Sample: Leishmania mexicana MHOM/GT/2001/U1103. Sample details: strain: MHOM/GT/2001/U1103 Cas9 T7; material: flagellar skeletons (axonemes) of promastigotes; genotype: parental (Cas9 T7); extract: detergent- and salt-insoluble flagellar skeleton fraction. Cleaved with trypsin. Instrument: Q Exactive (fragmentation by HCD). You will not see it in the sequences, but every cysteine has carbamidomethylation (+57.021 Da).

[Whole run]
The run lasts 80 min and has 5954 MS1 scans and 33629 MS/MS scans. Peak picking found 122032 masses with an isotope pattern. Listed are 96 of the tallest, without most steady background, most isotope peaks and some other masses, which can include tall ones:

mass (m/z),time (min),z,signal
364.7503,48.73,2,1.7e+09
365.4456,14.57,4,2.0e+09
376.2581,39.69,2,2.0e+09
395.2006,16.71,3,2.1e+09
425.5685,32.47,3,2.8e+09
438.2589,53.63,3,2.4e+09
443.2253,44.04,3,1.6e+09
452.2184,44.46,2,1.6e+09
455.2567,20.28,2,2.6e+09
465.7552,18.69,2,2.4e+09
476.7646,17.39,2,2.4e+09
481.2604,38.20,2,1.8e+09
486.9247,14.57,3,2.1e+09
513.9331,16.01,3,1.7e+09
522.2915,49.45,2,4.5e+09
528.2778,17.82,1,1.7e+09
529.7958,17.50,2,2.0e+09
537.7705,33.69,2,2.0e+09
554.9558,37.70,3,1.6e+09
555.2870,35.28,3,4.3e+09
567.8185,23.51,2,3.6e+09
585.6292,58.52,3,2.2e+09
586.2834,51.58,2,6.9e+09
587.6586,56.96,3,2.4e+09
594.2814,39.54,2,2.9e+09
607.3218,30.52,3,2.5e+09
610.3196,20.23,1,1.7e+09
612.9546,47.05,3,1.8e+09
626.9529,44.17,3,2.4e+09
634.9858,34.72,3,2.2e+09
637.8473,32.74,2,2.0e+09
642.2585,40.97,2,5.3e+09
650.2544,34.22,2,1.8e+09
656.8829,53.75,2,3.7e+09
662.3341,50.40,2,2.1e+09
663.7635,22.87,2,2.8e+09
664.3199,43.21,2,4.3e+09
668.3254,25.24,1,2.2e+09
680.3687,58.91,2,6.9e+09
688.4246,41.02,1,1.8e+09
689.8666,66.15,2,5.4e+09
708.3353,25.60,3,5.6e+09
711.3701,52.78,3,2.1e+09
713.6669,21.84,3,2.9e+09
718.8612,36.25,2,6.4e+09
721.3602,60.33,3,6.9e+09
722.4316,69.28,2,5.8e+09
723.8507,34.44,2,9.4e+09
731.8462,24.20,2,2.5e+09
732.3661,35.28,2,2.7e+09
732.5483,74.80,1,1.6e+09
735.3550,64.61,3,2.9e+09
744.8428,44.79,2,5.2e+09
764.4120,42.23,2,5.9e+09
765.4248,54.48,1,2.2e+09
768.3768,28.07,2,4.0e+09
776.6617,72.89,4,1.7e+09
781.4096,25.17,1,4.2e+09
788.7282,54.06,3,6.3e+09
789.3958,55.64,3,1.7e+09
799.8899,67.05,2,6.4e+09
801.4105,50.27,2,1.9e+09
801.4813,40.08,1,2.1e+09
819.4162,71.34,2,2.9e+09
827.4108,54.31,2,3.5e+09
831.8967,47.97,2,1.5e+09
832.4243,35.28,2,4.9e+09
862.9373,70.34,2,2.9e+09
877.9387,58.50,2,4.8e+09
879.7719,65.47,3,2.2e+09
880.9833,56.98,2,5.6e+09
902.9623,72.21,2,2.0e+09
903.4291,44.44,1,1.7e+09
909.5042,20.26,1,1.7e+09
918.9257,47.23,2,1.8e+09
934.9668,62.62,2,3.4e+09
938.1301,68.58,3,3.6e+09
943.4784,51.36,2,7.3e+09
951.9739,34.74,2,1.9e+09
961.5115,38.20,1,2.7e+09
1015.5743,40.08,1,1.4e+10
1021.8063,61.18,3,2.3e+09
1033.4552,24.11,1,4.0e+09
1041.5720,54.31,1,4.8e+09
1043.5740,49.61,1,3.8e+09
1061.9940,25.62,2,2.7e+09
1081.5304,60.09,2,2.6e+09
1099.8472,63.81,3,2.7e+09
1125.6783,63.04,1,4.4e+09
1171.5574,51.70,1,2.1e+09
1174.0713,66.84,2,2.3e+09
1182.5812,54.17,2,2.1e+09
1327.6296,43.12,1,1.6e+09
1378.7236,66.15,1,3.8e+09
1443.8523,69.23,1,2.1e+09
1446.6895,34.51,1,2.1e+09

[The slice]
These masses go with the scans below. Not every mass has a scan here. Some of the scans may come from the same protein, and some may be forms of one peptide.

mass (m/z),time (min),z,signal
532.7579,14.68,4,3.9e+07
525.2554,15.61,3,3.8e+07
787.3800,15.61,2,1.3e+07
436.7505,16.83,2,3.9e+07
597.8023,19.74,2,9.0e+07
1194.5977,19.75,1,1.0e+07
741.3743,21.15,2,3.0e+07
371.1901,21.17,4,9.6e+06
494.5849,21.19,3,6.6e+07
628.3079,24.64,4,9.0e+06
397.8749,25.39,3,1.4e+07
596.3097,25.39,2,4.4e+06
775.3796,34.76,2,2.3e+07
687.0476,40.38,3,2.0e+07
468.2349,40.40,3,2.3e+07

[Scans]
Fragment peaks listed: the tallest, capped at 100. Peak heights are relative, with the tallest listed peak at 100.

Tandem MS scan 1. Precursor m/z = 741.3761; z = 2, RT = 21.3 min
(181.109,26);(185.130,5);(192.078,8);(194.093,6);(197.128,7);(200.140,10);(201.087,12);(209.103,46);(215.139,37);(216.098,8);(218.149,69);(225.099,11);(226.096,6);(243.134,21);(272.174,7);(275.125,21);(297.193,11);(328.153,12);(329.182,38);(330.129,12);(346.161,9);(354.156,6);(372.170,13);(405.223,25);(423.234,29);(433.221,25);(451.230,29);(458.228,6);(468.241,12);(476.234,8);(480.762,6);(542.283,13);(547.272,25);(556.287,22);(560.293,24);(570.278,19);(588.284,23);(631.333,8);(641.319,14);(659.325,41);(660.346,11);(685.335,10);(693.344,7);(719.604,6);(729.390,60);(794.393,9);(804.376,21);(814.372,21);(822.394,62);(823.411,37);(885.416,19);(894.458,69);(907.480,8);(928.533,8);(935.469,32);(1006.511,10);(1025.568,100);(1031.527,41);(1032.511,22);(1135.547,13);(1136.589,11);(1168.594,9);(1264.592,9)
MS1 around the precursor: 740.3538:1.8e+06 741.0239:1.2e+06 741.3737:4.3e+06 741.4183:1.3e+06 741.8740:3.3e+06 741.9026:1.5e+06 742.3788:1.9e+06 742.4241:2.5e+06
Interpretation: EIAHHAYLAEEAK
Confidence: very strong
From: PDZ domain-containing protein (LMXM_12_1120, E9AP12)
Ions assigned:
181.109 AH-CO internal
185.130 IA internal
200.140 y2-H2O
201.087 AE internal
209.103 AH internal
215.139 a2
218.149 y2
243.134 b2
275.125 HH internal
329.182 y3-H2O
330.129 AEE internal
346.161 AHH internal
423.234 a4
433.221 b4-H2O
451.230 b4
458.228 y4-H2O
468.241 b8++
476.234 y4
547.272 y5
560.293 a5
570.278 b5-H2O
588.284 b5
631.333 a6
641.319 b6-H2O
659.325 b6
660.346 y6
794.393 a7
804.376 b7-H2O
822.394 b7
823.411 y7
894.458 y8
907.480 a8
935.469 b8
1006.511 b9
1031.527 y9
1135.547 b10
1264.592 b11

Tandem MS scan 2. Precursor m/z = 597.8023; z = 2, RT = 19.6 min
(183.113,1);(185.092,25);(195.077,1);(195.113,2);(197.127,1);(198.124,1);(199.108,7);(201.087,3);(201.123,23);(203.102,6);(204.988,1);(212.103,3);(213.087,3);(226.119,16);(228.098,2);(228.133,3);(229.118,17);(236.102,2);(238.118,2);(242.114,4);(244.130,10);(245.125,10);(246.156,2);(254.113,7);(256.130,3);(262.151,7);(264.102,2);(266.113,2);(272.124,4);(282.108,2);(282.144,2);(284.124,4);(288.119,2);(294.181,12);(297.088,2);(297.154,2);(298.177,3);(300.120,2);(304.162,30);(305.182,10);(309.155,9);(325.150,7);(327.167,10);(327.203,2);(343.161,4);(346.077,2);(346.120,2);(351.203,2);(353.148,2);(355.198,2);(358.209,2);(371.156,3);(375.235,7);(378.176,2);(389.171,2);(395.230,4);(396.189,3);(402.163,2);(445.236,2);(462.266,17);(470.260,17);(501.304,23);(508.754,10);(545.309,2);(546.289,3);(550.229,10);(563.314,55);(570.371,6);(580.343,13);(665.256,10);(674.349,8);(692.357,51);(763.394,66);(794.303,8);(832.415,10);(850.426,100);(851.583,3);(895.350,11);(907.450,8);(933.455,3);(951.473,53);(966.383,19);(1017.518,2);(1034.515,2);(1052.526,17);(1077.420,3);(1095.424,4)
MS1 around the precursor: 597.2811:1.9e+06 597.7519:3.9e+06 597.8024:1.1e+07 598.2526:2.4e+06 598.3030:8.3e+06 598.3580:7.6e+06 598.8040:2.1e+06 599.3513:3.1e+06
Interpretation: AATTSAETSLSR
Confidence: very strong
From: PDZ domain-containing protein (LMXM_12_1120, E9AP12)
Ions assigned:
183.113 SL-H2O internal
185.092 TT-H2O internal
201.087 AE internal
201.123 SL internal
203.102 TT internal
226.119 b3-H2O
244.130 b3
245.125 y2-NH3
262.151 y2
288.119 SAE internal
327.167 b4-H2O
358.209 y3-NH3
375.235 y3
445.236 y4-NH3
462.266 y4
545.309 y5-H2O
546.289 y5-NH3
563.314 y5
674.349 y6-H2O
692.357 y6
763.394 y7
832.415 y8-H2O
850.426 y8
933.455 b10
951.473 y9
1034.515 y10-H2O
1052.526 y10
Likely co-fragmented peptide: VEATEDMDER (2+), giving b2 229.118, y2 304.162, y4 550.229, y5 665.256, y6 794.303, y7 895.350, y8 966.383, y9 1095.424

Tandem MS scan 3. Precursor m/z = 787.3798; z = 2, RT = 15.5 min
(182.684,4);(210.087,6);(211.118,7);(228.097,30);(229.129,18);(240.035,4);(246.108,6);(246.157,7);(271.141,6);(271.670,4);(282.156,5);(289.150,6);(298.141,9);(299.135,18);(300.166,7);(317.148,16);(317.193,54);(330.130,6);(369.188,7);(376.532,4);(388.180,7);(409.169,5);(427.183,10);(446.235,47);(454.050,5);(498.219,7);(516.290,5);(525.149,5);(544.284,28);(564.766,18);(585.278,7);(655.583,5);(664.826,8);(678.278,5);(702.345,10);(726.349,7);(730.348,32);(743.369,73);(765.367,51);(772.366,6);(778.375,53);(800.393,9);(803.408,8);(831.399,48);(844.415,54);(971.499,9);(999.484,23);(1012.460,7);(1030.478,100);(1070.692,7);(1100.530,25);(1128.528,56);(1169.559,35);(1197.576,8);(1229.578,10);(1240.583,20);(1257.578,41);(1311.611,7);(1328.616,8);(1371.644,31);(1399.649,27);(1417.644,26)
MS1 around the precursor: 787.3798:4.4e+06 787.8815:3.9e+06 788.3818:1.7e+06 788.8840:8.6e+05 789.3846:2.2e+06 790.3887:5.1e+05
Interpretation: ASSAARGETPAEEAAR
Confidence: very strong
From: PDZ domain-containing protein (LMXM_12_1120, E9AP12)
Ions assigned:
228.097 b3-H2O
229.129 y2-NH3
246.108 b3
246.157 y2
289.150 a4
298.141 PAE internal
299.135 b4-H2O
300.166 y3-NH3
317.148 b4
317.193 y3
330.130 AEE internal
388.180 b5
427.183 PAEE internal
446.235 y4
498.219 PAEEA internal
516.290 a6
544.284 b6
564.766 b12++
585.278 y11-NH3++
664.826 y13++
726.349 y7-NH3
730.348 b8
743.369 y7
778.375 precursor-H2O++
831.399 b9
844.415 y8
999.484 b11
1012.460 y10-H2O
1030.478 y10
1100.530 a12
1128.528 b12
1169.559 y11-NH3
1229.578 a13
1240.583 y12-NH3
1257.578 b13
1311.611 y13-NH3
1328.616 b14
1371.644 a15
1399.649 b15

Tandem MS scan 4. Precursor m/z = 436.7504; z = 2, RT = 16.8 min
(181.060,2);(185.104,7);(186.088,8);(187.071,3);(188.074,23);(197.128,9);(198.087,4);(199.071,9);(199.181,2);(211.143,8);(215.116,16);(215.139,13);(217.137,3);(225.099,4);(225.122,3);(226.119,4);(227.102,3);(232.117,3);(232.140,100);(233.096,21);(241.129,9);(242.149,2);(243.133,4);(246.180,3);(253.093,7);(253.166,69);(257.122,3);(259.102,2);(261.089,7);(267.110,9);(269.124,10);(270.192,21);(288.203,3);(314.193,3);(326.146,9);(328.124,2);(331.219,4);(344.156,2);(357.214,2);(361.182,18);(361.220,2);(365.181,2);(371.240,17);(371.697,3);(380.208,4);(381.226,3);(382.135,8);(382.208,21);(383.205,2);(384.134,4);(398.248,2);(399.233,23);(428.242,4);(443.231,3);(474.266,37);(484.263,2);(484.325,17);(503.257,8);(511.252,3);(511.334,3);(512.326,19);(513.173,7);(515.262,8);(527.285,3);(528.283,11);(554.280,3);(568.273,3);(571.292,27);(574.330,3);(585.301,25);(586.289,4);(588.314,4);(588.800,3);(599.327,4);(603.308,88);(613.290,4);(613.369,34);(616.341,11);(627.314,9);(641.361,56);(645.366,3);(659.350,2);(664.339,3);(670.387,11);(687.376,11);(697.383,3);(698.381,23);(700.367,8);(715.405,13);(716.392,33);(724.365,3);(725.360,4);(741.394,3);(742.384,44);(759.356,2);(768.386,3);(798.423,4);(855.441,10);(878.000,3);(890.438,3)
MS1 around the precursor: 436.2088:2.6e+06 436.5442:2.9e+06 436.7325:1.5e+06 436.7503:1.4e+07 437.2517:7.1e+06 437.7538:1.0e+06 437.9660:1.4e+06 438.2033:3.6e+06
Interpretation: LREIEGR
Confidence: very strong
From: PDZ domain-containing protein (LMXM_12_1120, E9AP12)
Ions assigned:
187.071 EG internal
215.116 y2-NH3
215.139 EI-CO internal
225.122 EI-H2O internal
232.140 y2
243.133 EI internal
253.166 b2-NH3
270.192 b2
344.156 y3-NH3
361.182 y3
371.240 a3
371.697 y6-NH3++
380.208 y6++
381.226 b3-H2O
382.208 b3-NH3
399.233 b3
428.242 precursor-NH3++
474.266 y4
585.301 y5-H2O
603.308 y5
613.369 a5
641.361 b5
670.387 a6
698.381 b6
741.394 y6-H2O
742.384 y6-NH3

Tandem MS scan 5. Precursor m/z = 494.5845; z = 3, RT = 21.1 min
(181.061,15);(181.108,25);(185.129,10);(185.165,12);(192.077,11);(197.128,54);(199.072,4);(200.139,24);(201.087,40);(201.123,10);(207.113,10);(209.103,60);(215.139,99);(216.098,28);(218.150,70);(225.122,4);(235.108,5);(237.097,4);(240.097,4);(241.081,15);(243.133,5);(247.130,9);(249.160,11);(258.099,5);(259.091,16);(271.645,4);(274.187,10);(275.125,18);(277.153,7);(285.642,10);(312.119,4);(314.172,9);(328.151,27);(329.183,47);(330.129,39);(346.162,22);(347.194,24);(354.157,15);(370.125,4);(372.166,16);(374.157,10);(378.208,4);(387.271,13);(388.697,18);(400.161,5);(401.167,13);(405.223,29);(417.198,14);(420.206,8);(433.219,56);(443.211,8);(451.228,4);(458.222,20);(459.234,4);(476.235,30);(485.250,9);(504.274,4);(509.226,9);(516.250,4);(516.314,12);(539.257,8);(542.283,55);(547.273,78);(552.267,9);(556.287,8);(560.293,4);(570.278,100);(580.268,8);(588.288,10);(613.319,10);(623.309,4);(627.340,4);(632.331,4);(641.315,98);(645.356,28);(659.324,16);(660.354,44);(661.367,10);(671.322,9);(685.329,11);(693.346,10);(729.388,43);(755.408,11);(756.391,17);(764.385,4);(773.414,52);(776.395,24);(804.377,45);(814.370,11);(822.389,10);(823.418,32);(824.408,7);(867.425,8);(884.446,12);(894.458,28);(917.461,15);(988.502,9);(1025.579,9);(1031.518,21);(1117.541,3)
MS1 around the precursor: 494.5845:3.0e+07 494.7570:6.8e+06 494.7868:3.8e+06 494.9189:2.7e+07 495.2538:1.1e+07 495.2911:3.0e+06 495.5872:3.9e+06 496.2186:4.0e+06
Same neutral mass as scan 1, at another charge and at about the same time. Shared peaks include scan 1's b7, y2, y4, y5, y6, y7, y8 and y9.
Interpretation: EIAHHAYLAEEAK
Confidence: very strong
From: PDZ domain-containing protein (LMXM_12_1120, E9AP12)
Ions assigned:
181.108 AH-CO internal
185.129 IA internal
200.139 y2-H2O
201.087 AE internal
201.123 y2-NH3
207.113 AY-CO internal
209.103 AH internal
215.139 a2
218.150 y2
225.122 b2-H2O
235.108 AY internal
241.081 EE-H2O internal
243.133 b2
247.130 HH-CO internal
249.160 YL-CO internal
259.091 EE internal
275.125 HH internal
277.153 YL internal
285.642 b5-H2O++
312.119 AEE-H2O internal
314.172 b3
329.183 y3-H2O
330.129 AEE internal
346.162 AHH internal
347.194 y3
372.166 HAY internal
401.167 AEEA internal
417.198 AHHA internal
433.219 b4-H2O
443.211 LAEE internal
451.228 b4
458.222 y4-H2O
459.234 b8-H2O++
476.235 y4
485.250 HAYL internal
509.226 HHAY internal
547.273 y5
560.293 a5
570.278 b5-H2O
588.288 b5
641.315 b6-H2O
659.324 b6
660.354 y6
804.377 b7-H2O
822.389 b7
823.418 y7
894.458 y8
917.461 b8-H2O
988.502 b9-H2O
1031.518 y9
1117.541 b10-H2O

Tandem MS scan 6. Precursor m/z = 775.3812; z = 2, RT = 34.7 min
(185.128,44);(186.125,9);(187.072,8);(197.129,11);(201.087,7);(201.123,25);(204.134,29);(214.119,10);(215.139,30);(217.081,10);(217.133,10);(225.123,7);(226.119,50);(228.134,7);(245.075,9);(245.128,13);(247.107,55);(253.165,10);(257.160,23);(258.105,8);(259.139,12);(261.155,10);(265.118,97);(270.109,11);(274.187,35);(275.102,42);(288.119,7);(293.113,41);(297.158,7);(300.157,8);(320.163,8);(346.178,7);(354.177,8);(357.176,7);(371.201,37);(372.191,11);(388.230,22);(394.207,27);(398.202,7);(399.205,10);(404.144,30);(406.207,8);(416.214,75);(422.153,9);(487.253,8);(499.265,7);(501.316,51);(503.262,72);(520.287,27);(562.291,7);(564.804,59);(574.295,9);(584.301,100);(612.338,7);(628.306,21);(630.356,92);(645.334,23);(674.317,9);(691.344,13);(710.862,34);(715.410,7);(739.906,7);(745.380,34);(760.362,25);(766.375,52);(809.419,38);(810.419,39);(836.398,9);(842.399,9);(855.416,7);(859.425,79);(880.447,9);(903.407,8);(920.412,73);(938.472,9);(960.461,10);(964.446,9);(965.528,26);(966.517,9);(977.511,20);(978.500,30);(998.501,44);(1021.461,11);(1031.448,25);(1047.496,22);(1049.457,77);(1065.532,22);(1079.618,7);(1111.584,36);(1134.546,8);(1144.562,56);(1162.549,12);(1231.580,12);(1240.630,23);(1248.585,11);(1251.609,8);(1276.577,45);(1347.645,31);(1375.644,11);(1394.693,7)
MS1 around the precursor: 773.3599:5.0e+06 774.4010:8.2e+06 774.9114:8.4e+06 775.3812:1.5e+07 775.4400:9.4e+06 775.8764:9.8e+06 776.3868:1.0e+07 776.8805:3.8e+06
Interpretation: EYELRNDEINVR
Confidence: very strong
From: PDZ domain-containing protein (LMXM_12_1120, E9AP12)
Ions assigned:
186.125 NV-CO internal
214.119 NV internal
217.081 DE-CO internal
228.134 IN internal
245.075 DE internal
257.160 y2-NH3
265.118 a2
274.187 y2
275.102 b2-H2O
293.113 b2
357.176 EIN internal
371.201 y3-NH3
388.230 y3
404.144 b3-H2O
422.153 b3
499.265 y8-H2O++
501.316 y4
564.804 y9++
612.338 y5-H2O
630.356 y5
674.317 b5-NH3
691.344 b5
710.862 y11++
745.380 y6
766.375 precursor-H2O++
842.399 y7-NH3
859.425 y7
920.412 b7
998.501 y8-NH3
1021.461 a8
1031.448 b8-H2O
1049.457 b8
1111.584 y9-NH3
1134.546 a9
1162.549 b9
1240.630 y10-NH3
1248.585 a10
1276.577 b10
1347.645 a11
1375.644 b11
Likely co-fragmented peptide: AILGESPAPQPAPDGK (2+), giving b2 185.128, y2 204.134, y4 416.214, y5 487.253, y6 584.301, y8 809.419, y9 880.447

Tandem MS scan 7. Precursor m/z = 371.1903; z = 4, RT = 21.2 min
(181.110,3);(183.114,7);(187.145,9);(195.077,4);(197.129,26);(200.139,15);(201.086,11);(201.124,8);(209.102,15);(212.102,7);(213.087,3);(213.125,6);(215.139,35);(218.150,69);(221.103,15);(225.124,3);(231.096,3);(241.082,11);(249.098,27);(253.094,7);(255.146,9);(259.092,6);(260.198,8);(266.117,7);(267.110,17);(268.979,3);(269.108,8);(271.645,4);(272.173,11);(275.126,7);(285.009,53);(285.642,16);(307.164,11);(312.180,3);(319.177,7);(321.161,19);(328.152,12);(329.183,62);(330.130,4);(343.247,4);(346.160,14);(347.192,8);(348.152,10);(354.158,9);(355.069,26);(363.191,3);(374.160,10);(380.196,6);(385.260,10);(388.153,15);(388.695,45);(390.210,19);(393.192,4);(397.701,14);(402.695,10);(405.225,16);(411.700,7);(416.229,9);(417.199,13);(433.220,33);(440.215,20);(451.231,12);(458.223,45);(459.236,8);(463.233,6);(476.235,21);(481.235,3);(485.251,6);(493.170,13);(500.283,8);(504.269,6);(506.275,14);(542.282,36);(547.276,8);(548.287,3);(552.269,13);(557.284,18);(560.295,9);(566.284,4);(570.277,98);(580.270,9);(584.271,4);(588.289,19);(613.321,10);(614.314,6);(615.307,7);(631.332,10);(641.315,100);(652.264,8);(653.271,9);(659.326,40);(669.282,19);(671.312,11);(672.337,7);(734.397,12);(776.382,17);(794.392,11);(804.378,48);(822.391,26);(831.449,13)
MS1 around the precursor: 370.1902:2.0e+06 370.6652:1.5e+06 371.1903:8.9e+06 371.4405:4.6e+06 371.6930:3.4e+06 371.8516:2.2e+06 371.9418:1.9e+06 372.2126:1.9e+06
The same neutral mass as scan 5, at another charge and at about the same time. The peaks in common include that scan's b4, b5, b6, b7, y2, y3, y4 and y5.
Interpretation: EIAHHAYLAEEAK
Confidence: very strong
From: PDZ domain-containing protein (LMXM_12_1120, E9AP12)
Ions assigned:
181.110 AH-CO internal
200.139 y2-H2O
201.086 AE internal
201.124 y2-NH3
209.102 AH internal
215.139 a2
218.150 y2
225.124 b2-H2O
231.096 EE-CO internal
241.082 EE-H2O internal
259.092 EE internal
275.126 HH internal
285.642 b5-H2O++
321.161 b6-H2O++
329.183 y3-H2O
330.130 AEE internal
346.160 AHH internal
347.192 y3
402.695 b7-H2O++
411.700 b7++
417.199 AHHA internal
433.220 b4-H2O
451.231 b4
458.223 y4-H2O
459.236 b8-H2O++
476.235 y4
485.251 HAYL internal
547.276 y5
560.295 a5
570.277 b5-H2O
588.289 b5
631.332 a6
641.315 b6-H2O
659.326 b6
794.392 a7
804.378 b7-H2O
822.391 b7

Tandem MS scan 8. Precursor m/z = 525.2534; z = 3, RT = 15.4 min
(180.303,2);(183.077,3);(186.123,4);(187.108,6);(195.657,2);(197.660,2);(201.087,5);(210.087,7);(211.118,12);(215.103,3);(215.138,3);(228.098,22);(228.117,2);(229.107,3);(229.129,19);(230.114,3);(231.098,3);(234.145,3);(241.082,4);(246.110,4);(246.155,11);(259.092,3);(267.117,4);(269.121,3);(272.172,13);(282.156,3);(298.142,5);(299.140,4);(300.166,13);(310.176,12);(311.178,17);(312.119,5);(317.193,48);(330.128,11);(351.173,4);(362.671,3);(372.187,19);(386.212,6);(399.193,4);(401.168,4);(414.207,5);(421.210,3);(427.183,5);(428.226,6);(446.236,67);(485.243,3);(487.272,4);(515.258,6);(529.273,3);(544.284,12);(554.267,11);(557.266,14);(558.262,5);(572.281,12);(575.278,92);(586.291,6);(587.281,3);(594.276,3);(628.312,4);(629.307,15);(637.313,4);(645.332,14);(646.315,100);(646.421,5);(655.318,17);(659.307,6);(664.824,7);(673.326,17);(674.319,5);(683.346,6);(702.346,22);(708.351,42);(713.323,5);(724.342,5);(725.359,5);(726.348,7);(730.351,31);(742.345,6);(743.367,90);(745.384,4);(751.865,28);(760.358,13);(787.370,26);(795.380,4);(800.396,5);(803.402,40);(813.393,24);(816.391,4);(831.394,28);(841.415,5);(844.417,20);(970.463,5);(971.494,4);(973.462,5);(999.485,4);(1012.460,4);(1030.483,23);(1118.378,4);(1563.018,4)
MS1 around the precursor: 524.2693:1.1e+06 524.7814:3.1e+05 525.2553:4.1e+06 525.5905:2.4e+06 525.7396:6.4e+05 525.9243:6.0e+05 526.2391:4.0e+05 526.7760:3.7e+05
Same neutral mass as scan 3, at another charge and at about the same time. Recurring here: scan 3's b11, y2, y3, y4, y7, y8, y10 and y13++.
Interpretation: ASSAARGETPAEEAAR
Confidence: strong
From: PDZ domain-containing protein (LMXM_12_1120, E9AP12)
Ions assigned:
183.077 AE-H2O internal
201.087 AE internal
228.098 b3-H2O
229.129 y2-NH3
230.114 SAA internal
231.098 ET internal
241.082 EE-H2O internal
246.110 b3
246.155 y2
259.092 EE internal
298.142 PAE internal
299.140 b4-H2O
300.166 y3-NH3
312.119 AEE-H2O internal
317.193 y3
330.128 AEE internal
372.187 y7++
386.212 SAAR internal
401.168 AEEA internal
414.207 ARGE internal
427.183 PAEE internal
428.226 y4-H2O
446.236 y4
544.284 b6
557.266 y5-H2O
575.278 y5
628.312 y6-H2O
629.307 y12++
646.315 y6
664.824 y13++
708.351 y14++
713.323 b8-NH3
725.359 y7-H2O
726.348 y7-NH3
730.351 b8
743.367 y7
751.865 y15++
803.402 a9
813.393 b9-H2O
831.394 b9
844.417 y8
971.494 a11
973.462 y9
999.485 b11
1012.460 y10-H2O
1030.483 y10

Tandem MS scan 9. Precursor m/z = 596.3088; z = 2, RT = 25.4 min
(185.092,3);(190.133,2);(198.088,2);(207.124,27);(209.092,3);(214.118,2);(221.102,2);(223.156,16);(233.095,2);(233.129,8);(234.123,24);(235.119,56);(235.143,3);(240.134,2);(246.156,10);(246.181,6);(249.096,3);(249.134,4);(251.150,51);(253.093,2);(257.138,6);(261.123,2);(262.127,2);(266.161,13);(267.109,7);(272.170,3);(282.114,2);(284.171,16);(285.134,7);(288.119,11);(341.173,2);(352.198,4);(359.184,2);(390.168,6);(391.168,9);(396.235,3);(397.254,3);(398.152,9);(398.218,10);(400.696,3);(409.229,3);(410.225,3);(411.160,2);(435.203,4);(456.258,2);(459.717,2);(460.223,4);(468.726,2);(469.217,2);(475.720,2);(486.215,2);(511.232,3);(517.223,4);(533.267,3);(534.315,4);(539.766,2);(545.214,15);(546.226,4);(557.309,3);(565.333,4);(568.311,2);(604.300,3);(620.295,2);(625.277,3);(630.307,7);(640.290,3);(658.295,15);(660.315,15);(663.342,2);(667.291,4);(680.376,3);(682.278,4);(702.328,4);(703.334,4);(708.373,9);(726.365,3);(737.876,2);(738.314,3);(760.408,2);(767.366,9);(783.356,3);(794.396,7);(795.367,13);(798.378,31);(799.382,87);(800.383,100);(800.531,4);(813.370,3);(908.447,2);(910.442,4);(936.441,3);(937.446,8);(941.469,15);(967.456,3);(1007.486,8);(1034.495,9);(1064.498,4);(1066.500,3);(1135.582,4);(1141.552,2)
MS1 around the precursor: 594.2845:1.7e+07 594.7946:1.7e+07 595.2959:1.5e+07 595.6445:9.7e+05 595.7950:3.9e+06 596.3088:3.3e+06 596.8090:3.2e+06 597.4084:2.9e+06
Interpretation: LHFMEHLHK
Confidence: very strong
From: PDZ domain-containing protein (LMXM_12_1120, E9AP12)
Ions assigned:
223.156 a2
251.150 b2
266.161 y2-H2O
284.171 y2
397.254 y3
398.218 b3
534.315 y4
539.766 y8++
630.307 a5
640.290 b5-H2O
658.295 b5
767.366 a6
794.396 y6
795.367 b6
908.447 b7
941.469 y7

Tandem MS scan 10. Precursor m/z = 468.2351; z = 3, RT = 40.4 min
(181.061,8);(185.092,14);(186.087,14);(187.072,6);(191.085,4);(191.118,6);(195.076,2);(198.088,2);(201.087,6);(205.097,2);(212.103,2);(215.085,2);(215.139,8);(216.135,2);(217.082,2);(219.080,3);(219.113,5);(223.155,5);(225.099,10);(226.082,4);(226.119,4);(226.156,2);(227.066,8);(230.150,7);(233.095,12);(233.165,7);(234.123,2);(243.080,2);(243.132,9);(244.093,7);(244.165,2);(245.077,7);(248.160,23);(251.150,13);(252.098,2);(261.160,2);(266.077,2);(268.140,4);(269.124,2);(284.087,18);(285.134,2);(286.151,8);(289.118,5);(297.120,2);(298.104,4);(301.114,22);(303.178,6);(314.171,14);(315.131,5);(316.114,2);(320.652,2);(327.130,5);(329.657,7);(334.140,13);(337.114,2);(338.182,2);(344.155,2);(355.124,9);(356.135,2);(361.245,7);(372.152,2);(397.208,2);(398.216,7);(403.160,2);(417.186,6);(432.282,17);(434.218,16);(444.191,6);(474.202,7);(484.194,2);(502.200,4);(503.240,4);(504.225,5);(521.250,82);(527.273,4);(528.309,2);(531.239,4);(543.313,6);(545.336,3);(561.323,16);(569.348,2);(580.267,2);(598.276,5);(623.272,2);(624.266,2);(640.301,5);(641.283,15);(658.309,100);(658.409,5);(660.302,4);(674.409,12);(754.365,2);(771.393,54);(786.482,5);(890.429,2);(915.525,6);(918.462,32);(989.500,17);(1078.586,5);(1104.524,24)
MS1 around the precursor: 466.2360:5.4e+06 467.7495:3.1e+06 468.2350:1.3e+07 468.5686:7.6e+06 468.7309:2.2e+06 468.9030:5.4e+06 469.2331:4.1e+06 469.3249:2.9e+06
Interpretation: LGQDAFLHSMQR
Confidence: very strong
From: PDZ domain-containing protein (LMXM_12_1120, E9AP12)
Ions assigned:
186.087 GQ internal
187.072 DA internal
191.085 SM-CO internal
191.118 AF-CO internal
219.080 SM internal
219.113 AF internal
223.155 LH-CO internal
225.099 HS internal
233.165 FL-CO internal
244.093 QD internal
251.150 LH internal
261.160 FL internal
286.151 y2-NH3
301.114 GQD internal
303.178 y2
315.131 QDA internal
320.652 y5-H2O++
329.657 y5++
334.140 DAF internal
338.182 LHS internal
356.135 HSM internal
372.152 GQDA internal
398.216 FLH internal
434.218 y3
484.194 HSMQ internal
503.240 y4-H2O
504.225 y4-NH3
521.250 y4
640.301 y5-H2O
641.283 y5-NH3
658.309 y5
754.365 y6-NH3
771.393 y6
918.462 y7
989.500 y8
1104.524 y9

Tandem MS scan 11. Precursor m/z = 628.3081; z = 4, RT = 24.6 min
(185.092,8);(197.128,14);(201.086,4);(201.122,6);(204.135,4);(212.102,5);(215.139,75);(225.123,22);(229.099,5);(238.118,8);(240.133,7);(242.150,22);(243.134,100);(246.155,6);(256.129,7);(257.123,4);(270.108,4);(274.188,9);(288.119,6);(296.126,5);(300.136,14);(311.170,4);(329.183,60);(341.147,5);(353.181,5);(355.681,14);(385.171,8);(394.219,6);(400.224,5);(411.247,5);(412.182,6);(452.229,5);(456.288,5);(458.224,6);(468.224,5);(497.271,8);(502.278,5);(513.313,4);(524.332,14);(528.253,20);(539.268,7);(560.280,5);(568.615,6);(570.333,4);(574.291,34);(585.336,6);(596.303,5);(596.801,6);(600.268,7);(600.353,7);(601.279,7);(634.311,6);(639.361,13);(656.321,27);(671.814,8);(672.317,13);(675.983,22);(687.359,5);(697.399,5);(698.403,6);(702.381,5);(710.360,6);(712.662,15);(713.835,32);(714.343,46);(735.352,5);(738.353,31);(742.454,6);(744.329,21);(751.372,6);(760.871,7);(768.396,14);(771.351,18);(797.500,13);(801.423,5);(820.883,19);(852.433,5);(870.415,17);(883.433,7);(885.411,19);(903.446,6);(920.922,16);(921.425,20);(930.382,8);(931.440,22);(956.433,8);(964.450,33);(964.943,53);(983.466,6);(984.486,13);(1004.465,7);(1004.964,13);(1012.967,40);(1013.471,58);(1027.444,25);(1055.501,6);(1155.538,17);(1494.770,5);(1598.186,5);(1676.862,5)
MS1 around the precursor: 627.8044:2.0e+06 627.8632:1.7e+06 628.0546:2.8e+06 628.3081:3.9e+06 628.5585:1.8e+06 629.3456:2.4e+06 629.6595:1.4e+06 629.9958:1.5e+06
Interpretation: ASASSRHPHPN[Deamidated]GAAIATDEDIHVR
Confidence: strong
From: PDZ domain-containing protein (LMXM_12_1120, E9AP12)
Ions assigned:
212.102 b3-H2O
274.188 y2
394.219 y3-NH3
411.247 y3
524.332 y4
528.253 y9++
560.280 b6
639.361 y5
671.814 b14++
751.372 y6-NH3
768.396 y6
883.433 y7
931.440 b9
984.486 y8
1055.501 y9

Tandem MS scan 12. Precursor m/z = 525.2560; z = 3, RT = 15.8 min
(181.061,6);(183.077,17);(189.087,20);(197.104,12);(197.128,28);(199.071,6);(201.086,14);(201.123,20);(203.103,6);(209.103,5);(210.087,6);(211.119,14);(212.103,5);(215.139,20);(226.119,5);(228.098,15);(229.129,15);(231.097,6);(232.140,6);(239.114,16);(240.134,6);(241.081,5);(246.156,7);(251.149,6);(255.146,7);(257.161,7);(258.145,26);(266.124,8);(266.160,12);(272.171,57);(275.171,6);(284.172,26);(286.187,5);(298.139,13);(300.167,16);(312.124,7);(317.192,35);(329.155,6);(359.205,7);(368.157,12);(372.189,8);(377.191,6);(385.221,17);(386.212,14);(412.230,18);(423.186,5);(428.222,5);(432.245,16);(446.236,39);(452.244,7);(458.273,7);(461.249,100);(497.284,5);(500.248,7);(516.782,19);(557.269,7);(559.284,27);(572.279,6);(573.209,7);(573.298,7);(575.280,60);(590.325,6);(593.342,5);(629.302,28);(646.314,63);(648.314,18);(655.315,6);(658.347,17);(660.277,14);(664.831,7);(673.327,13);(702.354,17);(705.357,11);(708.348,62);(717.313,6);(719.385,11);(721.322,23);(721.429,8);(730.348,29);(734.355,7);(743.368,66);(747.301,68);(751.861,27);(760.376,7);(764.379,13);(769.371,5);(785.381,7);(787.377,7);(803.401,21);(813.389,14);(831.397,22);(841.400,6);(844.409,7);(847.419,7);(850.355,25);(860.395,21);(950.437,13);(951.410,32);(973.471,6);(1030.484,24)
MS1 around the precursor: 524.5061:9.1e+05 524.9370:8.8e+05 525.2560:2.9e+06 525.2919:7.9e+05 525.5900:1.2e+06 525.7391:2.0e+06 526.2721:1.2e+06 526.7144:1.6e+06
The same neutral mass as scan 3, in a different charge state and at about the same time. The peaks in common include scan 3's b9, y2, y3, y4, y7, y8, y10 and y13++.
Interpretation: ASSAARGETPAEEAAR
Confidence: very strong
From: PDZ domain-containing protein (LMXM_12_1120, E9AP12)
Ions assigned:
228.098 b3-H2O
229.129 y2-NH3
246.156 y2
298.139 PAE internal
300.167 y3-NH3
317.192 y3
372.189 y7++
386.212 SAAR internal
428.222 y4-H2O
446.236 y4
500.248 b11++
557.269 y5-H2O
575.280 y5
629.302 y12++
646.314 y6
664.831 y13++
702.354 a8
708.348 y14++
730.348 b8
743.368 y7
751.861 y15++
787.377 precursor++
803.401 a9
813.389 b9-H2O
831.397 b9
844.409 y8
973.471 y9
1030.484 y10

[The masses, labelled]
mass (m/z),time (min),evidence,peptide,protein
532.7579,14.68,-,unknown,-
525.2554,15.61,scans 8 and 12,ASSAARGETPAEEAAR,PDZ domain-containing protein (E9AP12)
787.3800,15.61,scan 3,ASSAARGETPAEEAAR,PDZ domain-containing protein (E9AP12)
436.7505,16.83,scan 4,LREIEGR,PDZ domain-containing protein (E9AP12)
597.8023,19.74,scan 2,AATTSAETSLSR,PDZ domain-containing protein (E9AP12)
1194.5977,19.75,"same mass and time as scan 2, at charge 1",AATTSAETSLSR,PDZ domain-containing protein (E9AP12)
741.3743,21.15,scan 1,EIAHHAYLAEEAK,PDZ domain-containing protein (E9AP12)
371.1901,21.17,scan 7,EIAHHAYLAEEAK,PDZ domain-containing protein (E9AP12)
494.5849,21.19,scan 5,EIAHHAYLAEEAK,PDZ domain-containing protein (E9AP12)
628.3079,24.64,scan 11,ASASSRHPHPN[Deamidated]GAAIATDEDIHVR,PDZ domain-containing protein (E9AP12)
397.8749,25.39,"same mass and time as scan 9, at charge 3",LHFMEHLHK,PDZ domain-containing protein (E9AP12)
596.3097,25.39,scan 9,LHFMEHLHK,PDZ domain-containing protein (E9AP12)
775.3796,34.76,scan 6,EYELRNDEINVR,PDZ domain-containing protein (E9AP12)
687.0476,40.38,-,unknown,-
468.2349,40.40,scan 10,LGQDAFLHSMQR,PDZ domain-containing protein (E9AP12)

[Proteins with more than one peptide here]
- Scans 1, 2, 3, 4, 5, 6, 7, 8, 9, 10, 11 and 12: 8 peptides of PDZ domain-containing protein (LMXM_12_1120, E9AP12). These scans cover residues 351-374, 426-437, 443-464, 467-478, 481-503 and 527-538 of its 1283 residues.